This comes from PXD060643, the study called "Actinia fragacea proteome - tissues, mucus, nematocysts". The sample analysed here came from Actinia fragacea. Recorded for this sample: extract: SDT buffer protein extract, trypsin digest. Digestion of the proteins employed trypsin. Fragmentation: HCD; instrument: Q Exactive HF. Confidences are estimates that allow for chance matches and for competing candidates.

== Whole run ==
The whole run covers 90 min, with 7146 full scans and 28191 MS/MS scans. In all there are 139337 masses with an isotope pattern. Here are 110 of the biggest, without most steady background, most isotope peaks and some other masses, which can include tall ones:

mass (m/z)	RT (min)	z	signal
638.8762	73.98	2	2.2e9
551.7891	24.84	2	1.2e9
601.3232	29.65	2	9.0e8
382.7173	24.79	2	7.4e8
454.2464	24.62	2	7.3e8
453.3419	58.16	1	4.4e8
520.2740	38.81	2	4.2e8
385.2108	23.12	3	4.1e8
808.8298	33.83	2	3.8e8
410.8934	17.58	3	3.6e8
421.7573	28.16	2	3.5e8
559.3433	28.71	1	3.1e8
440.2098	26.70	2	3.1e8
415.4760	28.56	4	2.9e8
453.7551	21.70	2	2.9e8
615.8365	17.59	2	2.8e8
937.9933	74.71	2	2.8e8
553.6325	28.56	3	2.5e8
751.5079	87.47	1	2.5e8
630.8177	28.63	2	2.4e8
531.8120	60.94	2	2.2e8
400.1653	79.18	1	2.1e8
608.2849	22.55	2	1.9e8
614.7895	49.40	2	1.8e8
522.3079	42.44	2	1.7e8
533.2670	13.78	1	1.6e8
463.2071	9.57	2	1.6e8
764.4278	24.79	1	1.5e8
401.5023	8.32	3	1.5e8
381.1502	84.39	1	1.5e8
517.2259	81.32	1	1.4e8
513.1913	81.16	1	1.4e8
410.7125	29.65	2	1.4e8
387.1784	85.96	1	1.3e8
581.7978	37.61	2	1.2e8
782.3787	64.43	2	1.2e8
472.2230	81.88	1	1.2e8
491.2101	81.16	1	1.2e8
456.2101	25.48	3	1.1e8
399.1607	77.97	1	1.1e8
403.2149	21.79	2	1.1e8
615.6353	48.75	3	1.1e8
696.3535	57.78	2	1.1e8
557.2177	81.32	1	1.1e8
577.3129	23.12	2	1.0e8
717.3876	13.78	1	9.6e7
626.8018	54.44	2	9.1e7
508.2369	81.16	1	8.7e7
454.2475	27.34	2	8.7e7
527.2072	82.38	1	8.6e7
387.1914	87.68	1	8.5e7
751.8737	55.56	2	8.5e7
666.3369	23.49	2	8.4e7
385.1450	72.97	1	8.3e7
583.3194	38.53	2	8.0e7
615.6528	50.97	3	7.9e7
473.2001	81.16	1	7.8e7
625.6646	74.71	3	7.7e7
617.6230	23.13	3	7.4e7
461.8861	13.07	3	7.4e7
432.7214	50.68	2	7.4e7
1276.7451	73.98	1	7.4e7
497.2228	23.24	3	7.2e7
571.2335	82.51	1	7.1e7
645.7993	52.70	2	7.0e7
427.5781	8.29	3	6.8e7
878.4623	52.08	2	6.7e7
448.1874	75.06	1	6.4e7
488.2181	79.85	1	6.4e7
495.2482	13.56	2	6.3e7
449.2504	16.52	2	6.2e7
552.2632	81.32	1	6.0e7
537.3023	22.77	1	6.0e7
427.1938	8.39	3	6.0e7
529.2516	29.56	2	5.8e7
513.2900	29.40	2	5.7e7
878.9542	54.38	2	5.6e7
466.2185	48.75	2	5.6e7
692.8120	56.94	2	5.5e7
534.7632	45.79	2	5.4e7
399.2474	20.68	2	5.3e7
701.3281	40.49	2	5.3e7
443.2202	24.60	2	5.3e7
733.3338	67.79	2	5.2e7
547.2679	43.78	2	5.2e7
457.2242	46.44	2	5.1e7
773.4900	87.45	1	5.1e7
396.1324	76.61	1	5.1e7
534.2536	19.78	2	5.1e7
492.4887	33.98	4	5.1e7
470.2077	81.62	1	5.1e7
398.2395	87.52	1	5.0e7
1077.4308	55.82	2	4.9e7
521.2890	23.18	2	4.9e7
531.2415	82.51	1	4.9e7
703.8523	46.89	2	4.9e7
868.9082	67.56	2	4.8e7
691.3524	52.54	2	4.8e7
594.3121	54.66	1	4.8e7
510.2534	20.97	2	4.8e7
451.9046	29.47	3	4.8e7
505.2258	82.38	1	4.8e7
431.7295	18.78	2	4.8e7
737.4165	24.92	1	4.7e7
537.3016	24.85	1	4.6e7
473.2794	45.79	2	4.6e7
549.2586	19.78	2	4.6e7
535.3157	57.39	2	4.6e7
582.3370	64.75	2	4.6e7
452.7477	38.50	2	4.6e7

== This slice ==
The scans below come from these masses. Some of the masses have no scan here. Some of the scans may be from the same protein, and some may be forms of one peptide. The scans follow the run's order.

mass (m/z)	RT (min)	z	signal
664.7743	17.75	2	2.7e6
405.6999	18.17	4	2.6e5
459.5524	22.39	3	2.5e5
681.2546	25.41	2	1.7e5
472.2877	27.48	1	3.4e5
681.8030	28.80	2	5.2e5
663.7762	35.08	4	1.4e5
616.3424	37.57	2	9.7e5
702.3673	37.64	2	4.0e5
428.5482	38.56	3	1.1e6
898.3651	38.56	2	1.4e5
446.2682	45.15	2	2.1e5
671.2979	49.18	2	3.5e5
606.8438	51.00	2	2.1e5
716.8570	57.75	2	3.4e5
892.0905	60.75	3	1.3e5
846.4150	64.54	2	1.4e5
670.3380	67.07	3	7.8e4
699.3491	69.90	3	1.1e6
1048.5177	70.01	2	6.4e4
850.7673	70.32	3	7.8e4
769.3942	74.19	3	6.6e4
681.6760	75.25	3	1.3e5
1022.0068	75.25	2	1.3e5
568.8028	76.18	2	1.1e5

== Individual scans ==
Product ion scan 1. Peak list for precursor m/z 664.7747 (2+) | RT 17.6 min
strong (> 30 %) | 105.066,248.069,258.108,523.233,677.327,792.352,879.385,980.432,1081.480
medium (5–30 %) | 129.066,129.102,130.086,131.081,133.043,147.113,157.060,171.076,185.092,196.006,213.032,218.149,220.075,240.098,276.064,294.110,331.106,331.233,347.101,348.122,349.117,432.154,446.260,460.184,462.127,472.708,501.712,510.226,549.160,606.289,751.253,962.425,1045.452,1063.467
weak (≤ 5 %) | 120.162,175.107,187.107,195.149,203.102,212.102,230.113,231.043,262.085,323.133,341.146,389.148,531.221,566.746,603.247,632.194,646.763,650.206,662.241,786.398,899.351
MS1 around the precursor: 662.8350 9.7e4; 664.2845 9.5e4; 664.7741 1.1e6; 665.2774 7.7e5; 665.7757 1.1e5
Fragment ions:
m/z 147.113: y1 +K
m/z 218.149: y2 +A
m/z 331.233: y3 +L
m/z 446.260: y4 +D
m/z 677.327: y6 +GC(pam)
m/z 792.352: y7 +D
m/z 879.385: y8 +S
m/z 980.432: y9 +T
m/z 1081.480: y10 +T
m/z 248.069: b2 +SC(cam)
m/z 349.117: b3 +T
m/z 129.102: y1-H2O
m/z 130.086: y1-NH3
m/z 962.425: y9-H2O
m/z 1063.467: y10-H2O
m/z 331.106: b3-H2O
m/z 432.154: b4-H2O
m/z 220.075: a2
m/z 175.107: int TT-CO
m/z 185.092: int TT-H2O
m/z 203.102: int TT
m/z 262.085: int C(cam)T
m/z 347.101: int DGC(pam)
m/z 460.184: int GC(pam)DL
m/z 462.127: int DGC(pam)D
m/z 133.043: imm. C(cam)
Matches:
#1 SC(cam)TTSDGC(pam)DLAK (0.70)

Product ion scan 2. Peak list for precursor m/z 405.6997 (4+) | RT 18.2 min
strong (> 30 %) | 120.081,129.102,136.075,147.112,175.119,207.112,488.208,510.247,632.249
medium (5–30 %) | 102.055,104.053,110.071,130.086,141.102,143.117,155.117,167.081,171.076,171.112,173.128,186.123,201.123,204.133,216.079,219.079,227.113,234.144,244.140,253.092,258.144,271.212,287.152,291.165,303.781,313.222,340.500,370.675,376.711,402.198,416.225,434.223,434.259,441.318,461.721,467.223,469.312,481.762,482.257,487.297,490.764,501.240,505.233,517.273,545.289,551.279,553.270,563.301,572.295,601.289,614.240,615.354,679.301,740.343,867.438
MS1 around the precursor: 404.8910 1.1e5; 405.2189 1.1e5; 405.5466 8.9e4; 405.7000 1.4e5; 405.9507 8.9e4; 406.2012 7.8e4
Fragment ions:
m/z 175.119: y1 +R
m/z 467.223: y3 +YE
m/z 679.301: y5 +PD
m/z 461.721: y7++ +SR
m/z 510.247: y8++ +P
m/z 340.500: y8+++
m/z 244.140: b2 +SR
m/z 488.208: b4 +ED
m/z 601.289: b5 +I
m/z 501.240: y8-H2O++
m/z 227.113: b2-NH3
m/z 553.270: int PSRPD
m/z 102.055: imm. E
m/z 136.075: imm. Y
Matches:
#1 SREDIPSRPDYER (0.99)

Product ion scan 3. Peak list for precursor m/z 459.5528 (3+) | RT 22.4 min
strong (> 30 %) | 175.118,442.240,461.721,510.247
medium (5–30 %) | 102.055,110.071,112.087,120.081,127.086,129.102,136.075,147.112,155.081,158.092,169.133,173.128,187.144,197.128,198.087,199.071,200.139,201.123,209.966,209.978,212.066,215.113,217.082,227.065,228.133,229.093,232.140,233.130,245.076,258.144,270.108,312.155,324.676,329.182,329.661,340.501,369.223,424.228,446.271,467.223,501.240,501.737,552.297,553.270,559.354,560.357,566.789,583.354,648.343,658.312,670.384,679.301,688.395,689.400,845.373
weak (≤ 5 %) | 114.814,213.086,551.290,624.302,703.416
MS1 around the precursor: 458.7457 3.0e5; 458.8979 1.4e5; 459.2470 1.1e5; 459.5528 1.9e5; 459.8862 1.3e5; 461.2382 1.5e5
Compared with scan 2, this peptide measures about 243.13 Da lighter. Shared peaks include that scan's y1, y3, y5, y7++, y8++ and y8+++. Shifted by that mass: that scan's b4 to 245.076 (b2 here).
Fragment ions:
m/z 175.118: y1 +R
m/z 467.223: y3 +YE
m/z 679.301: y5 +PD
m/z 461.721: y7++ +SR
m/z 510.247: y8++ +P
m/z 340.501: y8+++
m/z 566.789: y9++ +I
m/z 624.302: y10++ +D
m/z 245.076: b2 +ED
m/z 158.092: y1-NH3
m/z 501.240: y8-H2O++
m/z 501.737: y8-NH3++
m/z 227.065: b2-H2O
m/z 102.055: a1
m/z 217.082: a2
m/z 553.270: int PSRPD
m/z 112.087: imm. R-NH3
m/z 136.075: imm. Y
Matches:
#1 EDIPSRPDYER (0.98)

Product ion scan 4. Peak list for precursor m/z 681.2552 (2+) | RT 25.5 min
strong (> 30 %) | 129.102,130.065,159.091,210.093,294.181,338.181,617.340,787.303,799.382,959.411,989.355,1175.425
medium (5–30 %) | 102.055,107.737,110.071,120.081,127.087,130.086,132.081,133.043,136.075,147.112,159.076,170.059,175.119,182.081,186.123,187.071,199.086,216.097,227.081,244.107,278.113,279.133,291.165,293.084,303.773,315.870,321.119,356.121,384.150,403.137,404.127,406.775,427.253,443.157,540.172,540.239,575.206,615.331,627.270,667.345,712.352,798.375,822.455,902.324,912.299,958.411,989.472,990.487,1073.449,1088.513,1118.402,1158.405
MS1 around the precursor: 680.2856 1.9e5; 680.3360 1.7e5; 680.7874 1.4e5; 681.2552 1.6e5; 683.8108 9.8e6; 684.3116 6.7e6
Fragment ions:
m/z 175.119: y1 +R
m/z 338.181: y2 +Y
m/z 540.239: y4 +SD
m/z 627.270: y5 +S
m/z 787.303: y6 +C(cam)
m/z 902.324: y7 +D
m/z 989.355: y8 +S
m/z 1118.402: y9 +E
m/z 1175.425: y10 +G
m/z 244.107: b2 +WG
m/z 575.206: b5 +ESD
m/z 443.157: y7-NH3++
m/z 1158.405: y10-NH3
m/z 102.055: imm. E
m/z 133.043: imm. C(cam)
m/z 136.075: imm. Y
m/z 159.091: imm. W
Matches:
#1 WGESDC(cam)SSDYR (0.99)

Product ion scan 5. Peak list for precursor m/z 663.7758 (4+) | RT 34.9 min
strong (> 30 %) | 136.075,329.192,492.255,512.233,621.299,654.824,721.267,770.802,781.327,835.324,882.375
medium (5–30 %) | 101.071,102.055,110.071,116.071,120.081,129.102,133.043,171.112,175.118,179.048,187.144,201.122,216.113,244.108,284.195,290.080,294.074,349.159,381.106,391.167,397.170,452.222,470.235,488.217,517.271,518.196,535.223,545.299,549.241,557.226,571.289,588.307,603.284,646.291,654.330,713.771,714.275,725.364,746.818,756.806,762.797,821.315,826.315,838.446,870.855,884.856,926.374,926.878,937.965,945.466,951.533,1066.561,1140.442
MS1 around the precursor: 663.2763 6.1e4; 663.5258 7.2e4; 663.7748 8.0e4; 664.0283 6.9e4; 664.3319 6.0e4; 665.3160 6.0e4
Fragment ions:
m/z 175.118: y1 +R
m/z 329.192: y3 +GP
m/z 492.255: y4 +Y
m/z 621.299: y5 +E
m/z 781.327: y6 +C(cam)
m/z 391.167: y6++
m/z 882.375: y7 +T
m/z 244.108: b2 +GW
m/z 826.315: b21+++
m/z 603.284: y5-H2O
m/z 746.818: y13-H2O++
m/z 216.113: a2
m/z 101.071: imm. Q
m/z 102.055: imm. E
m/z 110.071: imm. H
m/z 133.043: imm. C(cam)
m/z 136.075: imm. Y
Matches:
#1 GWGQHDC(cam)YHGEDVEVTC(cam)EYGPR isolated at M+1 (0.90)

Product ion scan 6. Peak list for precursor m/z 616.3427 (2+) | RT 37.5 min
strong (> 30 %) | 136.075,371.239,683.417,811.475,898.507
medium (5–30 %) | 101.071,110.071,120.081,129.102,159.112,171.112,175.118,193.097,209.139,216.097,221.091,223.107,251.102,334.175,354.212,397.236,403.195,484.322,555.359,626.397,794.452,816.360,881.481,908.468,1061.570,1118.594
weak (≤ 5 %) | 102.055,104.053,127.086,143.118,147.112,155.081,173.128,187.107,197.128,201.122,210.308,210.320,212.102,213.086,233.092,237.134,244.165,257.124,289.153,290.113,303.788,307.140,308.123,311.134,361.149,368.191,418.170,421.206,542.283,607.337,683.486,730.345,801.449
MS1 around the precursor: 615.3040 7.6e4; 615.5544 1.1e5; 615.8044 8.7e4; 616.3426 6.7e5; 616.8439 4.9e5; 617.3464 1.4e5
Fragment ions:
m/z 175.118: y1 +R
m/z 371.239: y3 +PV
m/z 484.322: y4 +L
m/z 555.359: y5 +A
m/z 626.397: y6 +A
m/z 683.417: y7 +G
m/z 811.475: y8 +Q
m/z 898.507: y9 +S
m/z 1061.570: y10 +Y
m/z 1118.594: y11 +G
m/z 171.112: b2 +LG
m/z 334.175: b3 +Y
m/z 421.206: b4 +S
m/z 354.212: y3-NH3
m/z 794.452: y8-NH3
m/z 881.481: y9-NH3
m/z 403.195: b4-H2O
m/z 730.345: b8-H2O
m/z 143.118: a2
m/z 607.337: precursor-H2O++
m/z 193.097: int GY-CO
m/z 197.128: int PV
m/z 216.097: int SQ
m/z 221.091: int GY
m/z 223.107: int YS-CO
m/z 233.092: int YS-H2O
m/z 251.102: int YS
m/z 257.124: int QGA
m/z 290.113: int GYS-H2O
m/z 308.123: int GYS
m/z 101.071: imm. Q
m/z 136.075: imm. Y
Matches:
#1 LGYSQGAALPVR (0.99)

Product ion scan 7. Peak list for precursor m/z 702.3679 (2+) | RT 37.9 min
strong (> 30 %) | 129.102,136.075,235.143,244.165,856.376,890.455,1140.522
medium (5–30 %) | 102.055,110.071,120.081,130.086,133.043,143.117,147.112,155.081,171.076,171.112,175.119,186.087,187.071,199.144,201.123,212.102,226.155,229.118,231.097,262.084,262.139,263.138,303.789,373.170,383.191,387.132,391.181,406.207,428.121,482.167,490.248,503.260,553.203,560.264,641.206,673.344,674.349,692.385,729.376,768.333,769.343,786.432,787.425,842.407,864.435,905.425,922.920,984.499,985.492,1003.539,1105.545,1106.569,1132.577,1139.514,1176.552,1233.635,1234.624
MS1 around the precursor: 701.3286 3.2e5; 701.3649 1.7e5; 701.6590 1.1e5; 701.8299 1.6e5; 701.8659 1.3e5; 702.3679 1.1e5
Fragment ions:
m/z 147.112: y1 +K
m/z 890.455: y8
m/z 1003.539: y9 +L
m/z 1132.577: y10 +E
m/z 1233.635: y11 +T
m/z 171.112: b2 +AV
m/z 729.376: b7
m/z 129.102: y1-H2O
m/z 130.086: y1-NH3
m/z 383.191: b4-H2O
m/z 143.117: a2
m/z 244.165: a3
m/z 102.055: imm. E
Matches:
#1 AVTELTNQLTGEK (0.90)

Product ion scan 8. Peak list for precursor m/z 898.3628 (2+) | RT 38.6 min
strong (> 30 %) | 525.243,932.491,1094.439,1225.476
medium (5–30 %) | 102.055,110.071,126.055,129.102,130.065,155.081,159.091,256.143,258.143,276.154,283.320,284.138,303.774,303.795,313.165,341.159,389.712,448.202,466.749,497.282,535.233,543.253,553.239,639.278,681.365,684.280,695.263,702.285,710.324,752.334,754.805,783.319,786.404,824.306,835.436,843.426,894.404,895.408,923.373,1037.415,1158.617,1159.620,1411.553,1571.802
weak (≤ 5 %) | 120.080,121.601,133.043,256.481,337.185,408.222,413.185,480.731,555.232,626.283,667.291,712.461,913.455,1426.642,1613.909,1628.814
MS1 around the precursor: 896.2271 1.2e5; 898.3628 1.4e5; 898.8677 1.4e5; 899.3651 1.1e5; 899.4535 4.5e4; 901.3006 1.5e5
Fragment ions:
m/z 276.154: y2 +EK
m/z 448.202: y4 +GN(deam)
m/z 535.233: y5 +S
m/z 695.263: y6 +C(cam)
m/z 824.306: y7 +E
m/z 923.373: y8 +V
m/z 1037.415: y9 +N
m/z 1094.439: y10 +G
m/z 1225.476: y11 +M
m/z 1411.553: y12 +W
m/z 754.805: y13++ +P
m/z 783.319: y14++ +G
m/z 702.285: b6
m/z 129.102: y1-H2O
m/z 258.143: y2-H2O
m/z 553.239: b5-H2O
m/z 684.280: b6-H2O
m/z 102.055: a1
m/z 155.081: int GP
m/z 256.143: int PW-CO
m/z 284.138: int PW
m/z 341.159: int GPW
m/z 133.043: imm. C(cam)
m/z 159.091: imm. W
Matches:
#1 ETGPWMGNVEC(cam)SGN(deam)EK (0.95)

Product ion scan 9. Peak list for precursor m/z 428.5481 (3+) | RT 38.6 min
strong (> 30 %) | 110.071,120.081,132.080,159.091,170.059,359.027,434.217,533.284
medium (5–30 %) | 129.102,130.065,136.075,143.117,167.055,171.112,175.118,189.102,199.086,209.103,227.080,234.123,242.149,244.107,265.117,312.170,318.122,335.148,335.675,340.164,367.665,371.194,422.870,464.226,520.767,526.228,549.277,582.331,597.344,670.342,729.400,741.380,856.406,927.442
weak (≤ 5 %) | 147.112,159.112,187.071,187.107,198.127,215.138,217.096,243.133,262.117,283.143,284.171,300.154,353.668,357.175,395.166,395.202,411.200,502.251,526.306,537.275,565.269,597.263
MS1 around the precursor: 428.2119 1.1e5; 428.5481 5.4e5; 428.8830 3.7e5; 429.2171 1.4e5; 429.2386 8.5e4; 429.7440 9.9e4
Fragment ions:
m/z 175.118: y1 +R
m/z 335.148: y2 +C(cam)
m/z 434.217: y3 +V
m/z 533.284: y4 +V
m/z 670.342: y5 +H
m/z 335.675: y5++
m/z 741.380: y6 +A
m/z 371.194: y6++
m/z 856.406: y7 +D
m/z 927.442: y8 +A
m/z 464.226: y8++
m/z 520.767: y9++ +L
m/z 549.277: y10++ +G
m/z 244.107: b2 +WG
m/z 318.122: y2-NH3
m/z 422.870: precursor-NH3+++
m/z 143.117: int GL-CO
m/z 171.112: int GL
m/z 187.071: int AD
m/z 209.103: int AH
m/z 242.149: int GLA
m/z 300.154: int LAD
m/z 357.175: int GLAD
m/z 395.166: int ADAH
m/z 110.071: imm. H
m/z 159.091: imm. W
Matches:
#1 WGLADAHVVC(cam)R (0.99)

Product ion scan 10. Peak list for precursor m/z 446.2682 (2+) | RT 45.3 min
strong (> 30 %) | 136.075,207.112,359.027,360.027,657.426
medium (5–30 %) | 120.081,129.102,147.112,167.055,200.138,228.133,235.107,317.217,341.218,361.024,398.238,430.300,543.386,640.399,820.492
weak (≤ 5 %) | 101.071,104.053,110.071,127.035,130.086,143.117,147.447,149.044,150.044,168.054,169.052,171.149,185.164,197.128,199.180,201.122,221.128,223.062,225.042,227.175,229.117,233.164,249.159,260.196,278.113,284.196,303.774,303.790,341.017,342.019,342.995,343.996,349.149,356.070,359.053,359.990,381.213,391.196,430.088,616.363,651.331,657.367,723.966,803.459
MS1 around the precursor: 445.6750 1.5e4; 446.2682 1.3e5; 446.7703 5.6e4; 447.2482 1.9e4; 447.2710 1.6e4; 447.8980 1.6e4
Fragment ions:
m/z 147.112: y1 +K
m/z 260.196: y2 +I
m/z 317.217: y3 +G
m/z 430.300: y4 +L
m/z 543.386: y5 +L
m/z 657.426: y6 +N
m/z 820.492: y7 +Y
m/z 235.107: b2 +AY
m/z 349.149: b3 +N
m/z 129.102: y1-H2O
m/z 130.086: y1-NH3
m/z 640.399: y6-NH3
m/z 803.459: y7-NH3
m/z 207.112: a2
m/z 199.180: int LL-CO
m/z 200.138: int NL-CO
m/z 227.175: int LL
m/z 228.133: int NL
m/z 278.113: int YN
m/z 284.196: int LLG
m/z 341.218: int NLL
m/z 391.196: int YNL
m/z 398.238: int NLLG
m/z 136.075: imm. Y
Matches:
#1 AYNLLGIK (0.99)

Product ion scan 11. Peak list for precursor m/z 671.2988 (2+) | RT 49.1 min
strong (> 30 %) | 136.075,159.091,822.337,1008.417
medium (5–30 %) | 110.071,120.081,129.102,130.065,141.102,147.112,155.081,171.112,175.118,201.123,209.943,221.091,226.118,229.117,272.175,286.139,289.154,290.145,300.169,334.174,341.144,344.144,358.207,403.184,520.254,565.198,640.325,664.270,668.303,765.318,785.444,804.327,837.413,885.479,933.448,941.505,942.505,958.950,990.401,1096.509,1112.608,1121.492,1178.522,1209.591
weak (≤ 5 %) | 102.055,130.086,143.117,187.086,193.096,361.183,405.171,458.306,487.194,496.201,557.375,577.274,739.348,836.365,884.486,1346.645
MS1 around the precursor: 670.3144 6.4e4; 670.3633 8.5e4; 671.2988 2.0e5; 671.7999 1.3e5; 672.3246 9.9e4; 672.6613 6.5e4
Fragment ions:
m/z 175.118: y1 +R
m/z 290.145: y2 +D
m/z 405.171: y3 +D
m/z 565.198: y4 +C(cam)
m/z 664.270: y5 +V
m/z 765.318: y6 +T
m/z 822.337: y7 +G
m/z 1008.417: y8 +W
m/z 1121.492: y9 +L
m/z 1178.522: y10 +G
m/z 221.091: b2 +YG
m/z 334.174: b3 +L
m/z 520.254: b4 +W
m/z 577.274: b5 +G
m/z 804.327: y7-H2O
m/z 990.401: y8-H2O
m/z 496.201: y8-NH3++
m/z 193.096: a2
m/z 143.117: int GL-CO
m/z 171.112: int GL
m/z 201.123: int TV
m/z 272.175: int LW-CO
m/z 300.169: int LW
m/z 136.075: imm. Y
m/z 159.091: imm. W
Matches:
#1 YGLWGTVC(cam)DDR (0.98)

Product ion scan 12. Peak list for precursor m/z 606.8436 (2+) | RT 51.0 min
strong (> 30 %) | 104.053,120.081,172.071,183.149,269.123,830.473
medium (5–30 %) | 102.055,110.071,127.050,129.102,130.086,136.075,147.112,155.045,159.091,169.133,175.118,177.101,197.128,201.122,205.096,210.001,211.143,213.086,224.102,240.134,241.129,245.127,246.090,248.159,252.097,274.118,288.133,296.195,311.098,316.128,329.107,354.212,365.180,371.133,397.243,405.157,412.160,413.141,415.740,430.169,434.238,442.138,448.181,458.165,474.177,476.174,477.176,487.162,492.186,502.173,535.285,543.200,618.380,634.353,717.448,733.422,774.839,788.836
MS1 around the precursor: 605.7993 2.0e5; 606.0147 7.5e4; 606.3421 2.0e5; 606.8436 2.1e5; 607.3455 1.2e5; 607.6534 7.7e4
Fragment ions:
m/z 147.112: y1 +K
m/z 248.159: y2 +T
m/z 434.238: y3 +W
m/z 535.285: y4 +T
m/z 634.353: y5 +V
m/z 733.422: y6 +V
m/z 830.473: y7 +P
m/z 415.740: y7++
m/z 172.071: b2 +GN
m/z 269.123: b3 +P
m/z 129.102: y1-H2O
m/z 130.086: y1-NH3
m/z 155.045: b2-NH3
m/z 252.097: b3-NH3
m/z 365.180: b4-NH3
m/z 241.129: a3
m/z 296.195: int PVV
m/z 397.243: int PVVT
m/z 159.091: imm. W
Matches:
#1 GNPLPVVTWTK isolated at M+1 (0.99)

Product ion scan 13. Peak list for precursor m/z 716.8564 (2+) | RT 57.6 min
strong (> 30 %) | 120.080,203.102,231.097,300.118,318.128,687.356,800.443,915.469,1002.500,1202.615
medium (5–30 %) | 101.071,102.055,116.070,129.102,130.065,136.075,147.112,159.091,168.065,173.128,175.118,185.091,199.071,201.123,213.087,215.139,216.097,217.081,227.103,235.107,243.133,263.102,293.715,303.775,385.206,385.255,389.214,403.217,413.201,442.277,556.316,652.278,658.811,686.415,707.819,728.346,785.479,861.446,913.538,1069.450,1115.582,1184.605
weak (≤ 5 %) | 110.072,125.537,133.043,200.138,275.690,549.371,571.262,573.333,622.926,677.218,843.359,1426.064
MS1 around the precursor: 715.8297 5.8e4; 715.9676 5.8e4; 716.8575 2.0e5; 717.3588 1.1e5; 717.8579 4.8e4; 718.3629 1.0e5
Fragment ions:
m/z 175.118: y1 +R
m/z 385.255: y3 +PI
m/z 442.277: y4 +G
m/z 556.316: y5 +N
m/z 687.356: y6 +M
m/z 800.443: y7 +L
m/z 915.469: y8 +D
m/z 1002.500: y9 +S
m/z 1115.582: y10 +L
m/z 1202.615: y11 +S
m/z 231.097: b2 +TE
m/z 318.128: b3 +S
m/z 1184.605: y11-H2O
m/z 213.087: b2-H2O
m/z 300.118: b3-H2O
m/z 413.201: b4-H2O
m/z 728.346: b7-H2O
m/z 203.102: a2
m/z 173.128: int SL-CO
m/z 199.071: int ES-H2O
m/z 201.123: int SL
m/z 217.081: int ES
m/z 102.055: imm. E
Matches:
#1 TESLSDLMNGPIR (0.99)

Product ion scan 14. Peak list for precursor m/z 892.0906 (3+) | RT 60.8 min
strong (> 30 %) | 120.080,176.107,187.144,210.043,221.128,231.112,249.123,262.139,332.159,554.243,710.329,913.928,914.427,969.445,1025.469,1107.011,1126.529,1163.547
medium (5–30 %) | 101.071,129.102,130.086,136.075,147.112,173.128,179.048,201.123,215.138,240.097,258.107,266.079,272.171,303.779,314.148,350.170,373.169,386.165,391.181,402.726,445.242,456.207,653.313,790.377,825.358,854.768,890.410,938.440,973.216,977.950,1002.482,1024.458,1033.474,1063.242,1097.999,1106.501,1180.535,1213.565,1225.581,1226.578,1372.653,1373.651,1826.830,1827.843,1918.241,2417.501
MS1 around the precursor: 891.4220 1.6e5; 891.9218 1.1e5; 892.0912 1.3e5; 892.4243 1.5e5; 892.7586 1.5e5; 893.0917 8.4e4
Fragment ions:
m/z 147.112: y1 +K
m/z 262.139: y2 +D
m/z 391.181: y3 +E
m/z 554.243: y4 +Y
m/z 653.313: y5 +V
m/z 710.329: y6 +G
m/z 825.358: y7 +D
m/z 938.440: y8 +I
m/z 1025.469: y9 +S
m/z 1126.529: y10 +T
m/z 1225.581: y11 +V
m/z 1372.653: y12 +F
m/z 1826.830: y16
m/z 913.928: y16++
m/z 977.950: y17++ +Q
m/z 1106.501: y19++ +EQ
m/z 1213.565: y21++ +TI
m/z 249.123: b2 +FT
m/z 350.170: b3 +T
m/z 129.102: y1-H2O
m/z 130.086: y1-NH3
m/z 373.169: y3-H2O
m/z 969.445: y17-NH3++
m/z 1033.474: y18-NH3++
m/z 1097.999: y19-NH3++
m/z 231.112: b2-H2O
m/z 332.159: b3-H2O
m/z 445.242: b4-H2O
m/z 1002.482: b18-H2O++
m/z 221.128: a2
m/z 173.128: int VT-CO
m/z 187.144: int TI-CO
m/z 201.123: int VT
m/z 215.138: int TI
m/z 240.097: int EQ-H2O
m/z 258.107: int EQ
m/z 386.165: int EQQ
m/z 101.071: imm. Q
m/z 120.080: imm. F
m/z 136.075: imm. Y
m/z 914.427: y16++ M+1
m/z 1226.578: y11 M+1
m/z 1373.651: y12 M+1
m/z 1827.843: y16 M+1
Matches:
#1 FTTIEQQPYGHFVTSIDGVYEDK (0.99)

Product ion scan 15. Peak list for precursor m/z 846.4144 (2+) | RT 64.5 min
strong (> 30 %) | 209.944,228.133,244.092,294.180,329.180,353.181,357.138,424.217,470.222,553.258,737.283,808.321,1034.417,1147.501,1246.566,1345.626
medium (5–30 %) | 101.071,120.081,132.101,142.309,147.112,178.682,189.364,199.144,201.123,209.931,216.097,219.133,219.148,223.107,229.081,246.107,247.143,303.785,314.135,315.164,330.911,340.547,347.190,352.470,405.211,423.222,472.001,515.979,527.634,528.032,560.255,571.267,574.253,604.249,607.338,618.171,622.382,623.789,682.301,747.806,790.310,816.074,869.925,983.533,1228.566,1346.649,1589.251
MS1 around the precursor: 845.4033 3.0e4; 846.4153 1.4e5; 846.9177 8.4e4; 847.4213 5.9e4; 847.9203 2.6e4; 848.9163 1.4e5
Fragment ions:
m/z 132.101: y1 +L
m/z 219.133: y2 +S
m/z 347.190: y3 +Q
m/z 737.283: b6
m/z 808.321: b7 +A
m/z 1034.417: b9 +PE
m/z 1147.501: b10 +I
m/z 574.253: b10++
m/z 1246.566: b11 +V
m/z 623.789: b11++
m/z 1345.626: b12 +V
m/z 201.123: y2-H2O
m/z 329.180: y3-H2O
m/z 604.249: b5-H2O
m/z 790.310: b7-H2O
m/z 1228.566: b11-H2O
m/z 223.107: a2
m/z 199.144: int VV
m/z 216.097: int QS
m/z 228.133: int VQ
m/z 315.164: int VQS
m/z 101.071: imm. Q
m/z 120.081: imm. F
Matches:
#1 SYFSHDAPEIVVQSL (0.99)

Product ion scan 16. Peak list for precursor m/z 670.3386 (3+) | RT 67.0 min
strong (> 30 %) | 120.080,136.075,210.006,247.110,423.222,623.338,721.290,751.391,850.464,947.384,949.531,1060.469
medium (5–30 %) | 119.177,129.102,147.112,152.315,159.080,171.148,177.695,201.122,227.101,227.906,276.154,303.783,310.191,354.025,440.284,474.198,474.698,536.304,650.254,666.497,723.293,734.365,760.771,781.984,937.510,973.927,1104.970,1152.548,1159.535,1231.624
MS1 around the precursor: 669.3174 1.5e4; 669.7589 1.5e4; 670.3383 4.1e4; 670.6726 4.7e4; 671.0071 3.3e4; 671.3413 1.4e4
Fragment ions:
m/z 147.112: y1 +K
m/z 276.154: y2 +E
m/z 423.222: y3 +F
m/z 536.304: y4 +L
m/z 623.338: y5 +S
m/z 751.391: y6 +Q
m/z 850.464: y7 +V
m/z 949.531: y8 +V
m/z 650.254: b5
m/z 721.290: b6 +A
m/z 947.384: b8 +PE
m/z 474.198: b8++
m/z 1060.469: b9 +I
m/z 1159.535: b10 +V
m/z 129.102: y1-H2O
m/z 734.365: y6-NH3
m/z 201.122: int SL
m/z 227.101: int PE
m/z 440.284: int IVVQ
m/z 120.080: imm. F
m/z 136.075: imm. Y
m/z 474.698: b8++ M+1
Matches:
#1 YFSHDAPEIVVQSLFEK (0.99)

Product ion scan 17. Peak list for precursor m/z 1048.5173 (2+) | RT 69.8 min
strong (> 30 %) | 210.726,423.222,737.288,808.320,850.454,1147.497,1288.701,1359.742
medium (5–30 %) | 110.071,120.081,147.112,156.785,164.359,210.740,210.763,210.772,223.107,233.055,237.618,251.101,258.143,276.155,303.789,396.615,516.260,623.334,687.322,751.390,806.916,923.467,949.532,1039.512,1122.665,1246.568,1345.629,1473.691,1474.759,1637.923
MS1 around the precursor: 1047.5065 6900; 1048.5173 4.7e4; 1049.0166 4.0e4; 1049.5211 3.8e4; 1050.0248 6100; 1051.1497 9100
Relative to scan 16, the neutral mass is about 87.03 Da heavier. Recurring here: that scan's y1, y2, y3, y5, y6, y7 and y8. Moved by the same mass: that scan's b5 to 737.288 (b6 here), b6 to 808.320 (b7 here), b9 to 1147.497 (b10 here), b10 to 1246.568 (b11 here).
Fragment ions:
m/z 147.112: y1 +K
m/z 276.155: y2 +E
m/z 423.222: y3 +F
m/z 623.334: y5 +SL
m/z 751.390: y6 +Q
m/z 850.454: y7 +V
m/z 949.532: y8 +V
m/z 1288.701: y11 +PEI
m/z 1359.742: y12 +A
m/z 1474.759: y13 +D
m/z 923.467: y16++ +FSH
m/z 251.101: b2 +SY
m/z 737.288: b6
m/z 808.320: b7 +A
m/z 1147.497: b10 +PEI
m/z 1246.568: b11 +V
m/z 1345.629: b12 +V
m/z 1473.691: b13 +Q
m/z 258.143: y2-H2O
m/z 223.107: a2
m/z 1039.512: precursor-H2O++
m/z 110.071: imm. H
m/z 120.081: imm. F
Matches:
#1 SYFSHDAPEIVVQSLFEK (0.99)

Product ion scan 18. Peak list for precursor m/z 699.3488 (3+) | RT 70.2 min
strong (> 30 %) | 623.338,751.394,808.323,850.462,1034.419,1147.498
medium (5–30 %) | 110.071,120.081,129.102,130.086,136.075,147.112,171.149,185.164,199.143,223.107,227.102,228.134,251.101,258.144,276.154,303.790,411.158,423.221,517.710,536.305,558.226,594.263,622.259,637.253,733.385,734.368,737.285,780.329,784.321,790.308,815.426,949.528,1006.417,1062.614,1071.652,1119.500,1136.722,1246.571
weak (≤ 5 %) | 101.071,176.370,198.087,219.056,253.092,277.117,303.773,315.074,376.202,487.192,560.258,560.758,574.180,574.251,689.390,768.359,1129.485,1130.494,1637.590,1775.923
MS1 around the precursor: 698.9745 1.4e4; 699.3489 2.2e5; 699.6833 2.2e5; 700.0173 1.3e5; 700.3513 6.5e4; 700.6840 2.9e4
The same neutral mass as scan 17, in a different charge state and at about the same time. Shared peaks include that scan's b11, y1, y2, y3, y5, y6, y7 and y8.
Fragment ions:
m/z 147.112: y1 +K
m/z 276.154: y2 +E
m/z 423.221: y3 +F
m/z 536.305: y4 +L
m/z 623.338: y5 +S
m/z 751.394: y6 +Q
m/z 376.202: y6++
m/z 850.462: y7 +V
m/z 949.528: y8 +V
m/z 1062.614: y9 +I
m/z 251.101: b2 +SY
m/z 622.259: b5 +FSH
m/z 737.285: b6 +D
m/z 808.323: b7 +A
m/z 1034.419: b9 +PE
m/z 517.710: b9++
m/z 1147.498: b10 +I
m/z 574.251: b10++
m/z 1246.571: b11 +V
m/z 129.102: y1-H2O
m/z 130.086: y1-NH3
m/z 258.144: y2-H2O
m/z 733.385: y6-H2O
m/z 734.368: y6-NH3
m/z 790.308: b7-H2O
m/z 1129.485: b10-H2O
m/z 223.107: a2
m/z 594.263: a5
m/z 780.329: a7
m/z 1006.417: a9
m/z 1119.500: a10
m/z 171.149: int VV-CO
m/z 199.143: int VV
m/z 227.102: int PE
m/z 228.134: int VQ
m/z 253.092: int HD
m/z 277.117: int FE
m/z 411.158: int SHDA
m/z 487.192: int FSHD
m/z 101.071: imm. Q
m/z 110.071: imm. H
m/z 120.081: imm. F
m/z 136.075: imm. Y
m/z 1130.494: b10-H2O M+1
Matches:
#1 SYFSHDAPEIVVQSLFEK (0.99)

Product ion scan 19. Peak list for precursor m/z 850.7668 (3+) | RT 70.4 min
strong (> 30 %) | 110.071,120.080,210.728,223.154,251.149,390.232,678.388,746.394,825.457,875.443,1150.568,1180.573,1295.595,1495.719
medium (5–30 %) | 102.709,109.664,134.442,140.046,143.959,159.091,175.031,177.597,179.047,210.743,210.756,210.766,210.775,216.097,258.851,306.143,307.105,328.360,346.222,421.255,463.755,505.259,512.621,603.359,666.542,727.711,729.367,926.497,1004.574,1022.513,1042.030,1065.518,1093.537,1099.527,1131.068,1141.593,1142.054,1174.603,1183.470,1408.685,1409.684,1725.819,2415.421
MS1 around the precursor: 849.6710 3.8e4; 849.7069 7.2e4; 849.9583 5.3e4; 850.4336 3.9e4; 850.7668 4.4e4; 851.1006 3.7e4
Fragment ions:
m/z 390.232: y3 +KDK
m/z 505.259: y4 +D
m/z 746.394: y6 +QL
m/z 875.443: y7 +E
m/z 1022.513: y8 +F
m/z 1093.537: y9 +A
m/z 1180.573: y10 +S
m/z 1295.595: y11 +D
m/z 1408.685: y12 +L
m/z 1495.719: y13 +S
m/z 251.149: b2 +HL
m/z 421.255: b4 +LG
m/z 678.388: b7 +SIG
m/z 825.457: b8 +F
m/z 926.497: b9 +T
m/z 463.755: b9++
m/z 1141.593: b11 +QS
m/z 729.367: y6-NH3
m/z 346.222: b3-H2O
m/z 603.359: b6-H2O
m/z 223.154: a2
m/z 216.097: int QS
m/z 306.143: int GFT
m/z 110.071: imm. H
m/z 120.080: imm. F
m/z 1409.684: y12 M+1
Matches:
#1 HLLGSIGFTQSLDSAFEQLDKDK isolated at M+1 (0.99)

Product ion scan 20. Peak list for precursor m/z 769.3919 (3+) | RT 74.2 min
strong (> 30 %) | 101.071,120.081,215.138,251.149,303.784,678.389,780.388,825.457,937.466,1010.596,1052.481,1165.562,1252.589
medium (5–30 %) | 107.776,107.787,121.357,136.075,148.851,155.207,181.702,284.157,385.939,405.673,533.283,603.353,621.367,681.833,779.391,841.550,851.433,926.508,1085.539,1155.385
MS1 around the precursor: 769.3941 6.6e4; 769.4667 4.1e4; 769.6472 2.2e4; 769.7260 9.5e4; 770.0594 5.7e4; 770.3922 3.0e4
Fragment ions:
m/z 779.391: y6
m/z 937.466: y8 +SA
m/z 1052.481: y9 +D
m/z 1165.562: y10 +L
m/z 1252.589: y11 +S
m/z 251.149: b2 +HL
m/z 621.367: b6
m/z 678.389: b7 +G
m/z 825.457: b8 +F
m/z 926.508: b9 +T
m/z 681.833: y12-H2O++
m/z 603.353: b6-H2O
m/z 101.071: imm. Q
m/z 120.081: imm. F
Matches:
#1 HLLGSIGFTQSLDSAFEQLDK (0.99)

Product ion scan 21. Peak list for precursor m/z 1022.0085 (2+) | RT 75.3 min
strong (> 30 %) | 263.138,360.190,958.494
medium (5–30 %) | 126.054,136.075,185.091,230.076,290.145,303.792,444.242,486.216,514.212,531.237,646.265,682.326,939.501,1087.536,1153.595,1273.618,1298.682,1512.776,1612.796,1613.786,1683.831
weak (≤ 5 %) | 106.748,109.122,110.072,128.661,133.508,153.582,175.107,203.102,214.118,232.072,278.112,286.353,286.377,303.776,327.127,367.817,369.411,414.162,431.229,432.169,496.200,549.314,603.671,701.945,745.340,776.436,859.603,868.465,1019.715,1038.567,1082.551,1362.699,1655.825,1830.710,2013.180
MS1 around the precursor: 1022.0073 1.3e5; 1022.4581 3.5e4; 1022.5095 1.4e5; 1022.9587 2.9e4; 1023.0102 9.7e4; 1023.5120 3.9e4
Fragment ions:
m/z 263.138: y2 +PF
m/z 360.190: y3 +P
m/z 431.229: y4 +A
m/z 682.326: y6 +HN
m/z 1298.682: y11
m/z 1512.776: y13 +DV
m/z 203.102: b2 +TT
m/z 432.169: b4 +DN
m/z 531.237: b5 +V
m/z 646.265: b6 +D
m/z 745.340: b7 +V
m/z 1612.796: b14
m/z 1683.831: b15 +A
m/z 185.091: b2-H2O
m/z 414.162: b4-H2O
m/z 514.212: b5-NH3
m/z 175.107: a2
m/z 1655.825: a15
m/z 214.118: int NV
m/z 230.076: int DN
m/z 278.112: int YN
m/z 110.072: imm. H
m/z 136.075: imm. Y
m/z 1613.786: b14 M+1
Matches:
#1 TTDNVDVYNILLHNAPPF (0.99)

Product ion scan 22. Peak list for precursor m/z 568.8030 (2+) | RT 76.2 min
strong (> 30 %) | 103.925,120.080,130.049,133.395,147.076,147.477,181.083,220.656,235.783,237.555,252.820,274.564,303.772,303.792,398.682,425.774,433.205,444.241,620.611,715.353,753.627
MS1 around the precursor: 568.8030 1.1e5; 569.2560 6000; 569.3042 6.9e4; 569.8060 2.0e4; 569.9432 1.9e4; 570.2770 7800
Fragment ions: none made
Matches: no peptide assigned

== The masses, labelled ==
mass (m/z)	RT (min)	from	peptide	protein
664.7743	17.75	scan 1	SC(cam)TTSDGC(pam)DLAK (uncertain)	CD59 glycoprotein-like (A0A6P8HMV9), if the peptide is right
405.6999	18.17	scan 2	SREDIPSRPDYER	Prolactin-releasing peptide receptor-like (A0A6P8IDL1)
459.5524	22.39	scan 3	EDIPSRPDYER	Prolactin-releasing peptide receptor-like (A0A6P8IDL1)
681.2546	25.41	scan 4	WGESDC(cam)SSDYR	Deleted in malignant brain tumors 1 protein-like isoform X1 (A0A6P8IAJ2)
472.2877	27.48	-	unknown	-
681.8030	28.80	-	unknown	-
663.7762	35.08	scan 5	GWGQHDC(cam)YHGEDVEVTC(cam)EYGPR isolated at M+1	Deleted in malignant brain tumors 1 protein-like isoform X1 (A0A6P8IAJ2)
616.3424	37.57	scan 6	LGYSQGAALPVR	Deleted in malignant brain tumors 1 protein-like isoform X1 (A0A6P8IAJ2)
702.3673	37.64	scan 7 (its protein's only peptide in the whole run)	AVTELTNQLTGEK	GRIP1-associated protein 1-like (A0A6P8IHP4) (rests on one peptide)
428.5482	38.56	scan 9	WGLADAHVVC(cam)R	Deleted in malignant brain tumors 1 protein-like isoform X1 (A0A6P8IAJ2)
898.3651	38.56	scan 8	ETGPWMGNVEC(cam)SGN(deam)EK	Deleted in malignant brain tumors 1 protein-like isoform X1 (A0A6P8IAJ2)
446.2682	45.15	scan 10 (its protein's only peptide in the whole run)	AYNLLGIK	Immunoglobulin superfamily member 10-like (A0A6P8INL5) (rests on one peptide)
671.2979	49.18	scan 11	YGLWGTVC(cam)DDR	Deleted in malignant brain tumors 1 protein-like isoform X1 (A0A6P8IAJ2)
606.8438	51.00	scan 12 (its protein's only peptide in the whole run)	GNPLPVVTWTK isolated at M+1	Immunoglobulin superfamily member 10-like (A0A6P8INL5) (rests on one peptide)
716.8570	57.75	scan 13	TESLSDLMNGPIR	Retinoid-inducible serine carboxypeptidase (A0A6P8I3Y2)
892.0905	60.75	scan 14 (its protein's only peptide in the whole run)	FTTIEQQPYGHFVTSIDGVYEDK	Uncharacterized protein LOC116294071 isoform X2 (A0A6P8HQS9) (rests on one peptide)
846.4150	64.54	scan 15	SYFSHDAPEIVVQSL	Calcium-binding protein LPS1-alpha-like (A0A6P8IDD9)
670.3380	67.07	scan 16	YFSHDAPEIVVQSLFEK	Calcium-binding protein LPS1-alpha-like (A0A6P8IDD9)
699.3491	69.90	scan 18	SYFSHDAPEIVVQSLFEK	Calcium-binding protein LPS1-alpha-like (A0A6P8IDD9)
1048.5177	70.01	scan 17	SYFSHDAPEIVVQSLFEK	Calcium-binding protein LPS1-alpha-like (A0A6P8IDD9)
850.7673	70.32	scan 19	HLLGSIGFTQSLDSAFEQLDKDK isolated at M+1	Calcium-binding protein LPS1-alpha-like (A0A6P8IDD9)
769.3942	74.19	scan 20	HLLGSIGFTQSLDSAFEQLDK	Calcium-binding protein LPS1-alpha-like (A0A6P8IDD9)
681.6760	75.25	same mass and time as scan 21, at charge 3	TTDNVDVYNILLHNAPPF	Retinoid-inducible serine carboxypeptidase (A0A6P8I3Y2)
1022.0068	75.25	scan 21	TTDNVDVYNILLHNAPPF	Retinoid-inducible serine carboxypeptidase (A0A6P8I3Y2)
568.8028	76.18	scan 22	unknown	-

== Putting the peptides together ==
- Scans 2 and 3: 2 peptides of Prolactin-releasing peptide receptor-like (LOC116299813, A0A6P8IDL1, Actinia tenebrosa). These scans cover residues 501-513 of its 536 residues.
- Scans 4, 5, 6, 8, 9 and 11: 6 peptides of Deleted in malignant brain tumors 1 protein-like isoform X1 (LOC116300431, A0A6P8IAJ2, Actinia tenebrosa). These scans cover residues 216-226, 323-344, 392-403, 588-609 and 737-752 of its 1194 residues.
- Scans 10 and 12: 2 peptides of Immunoglobulin superfamily member 10-like (LOC116302848, A0A6P8INL5, Actinia tenebrosa). These scans cover residues 437-447 and 558-565 of its 1252 residues.
- Scans 13 and 21: 2 peptides of Retinoid-inducible serine carboxypeptidase (LOC116295736, A0A6P8I3Y2, Actinia tenebrosa). These scans cover residues 259-276 and 301-313 of its 448 residues.
- Scans 15, 16, 17, 18, 19 and 20: 5 peptides of Calcium-binding protein LPS1-alpha-like (LOC116299632, A0A6P8IDD9, Actinia tenebrosa). These scans cover residues 6-23 and 119-141 of its 453 residues.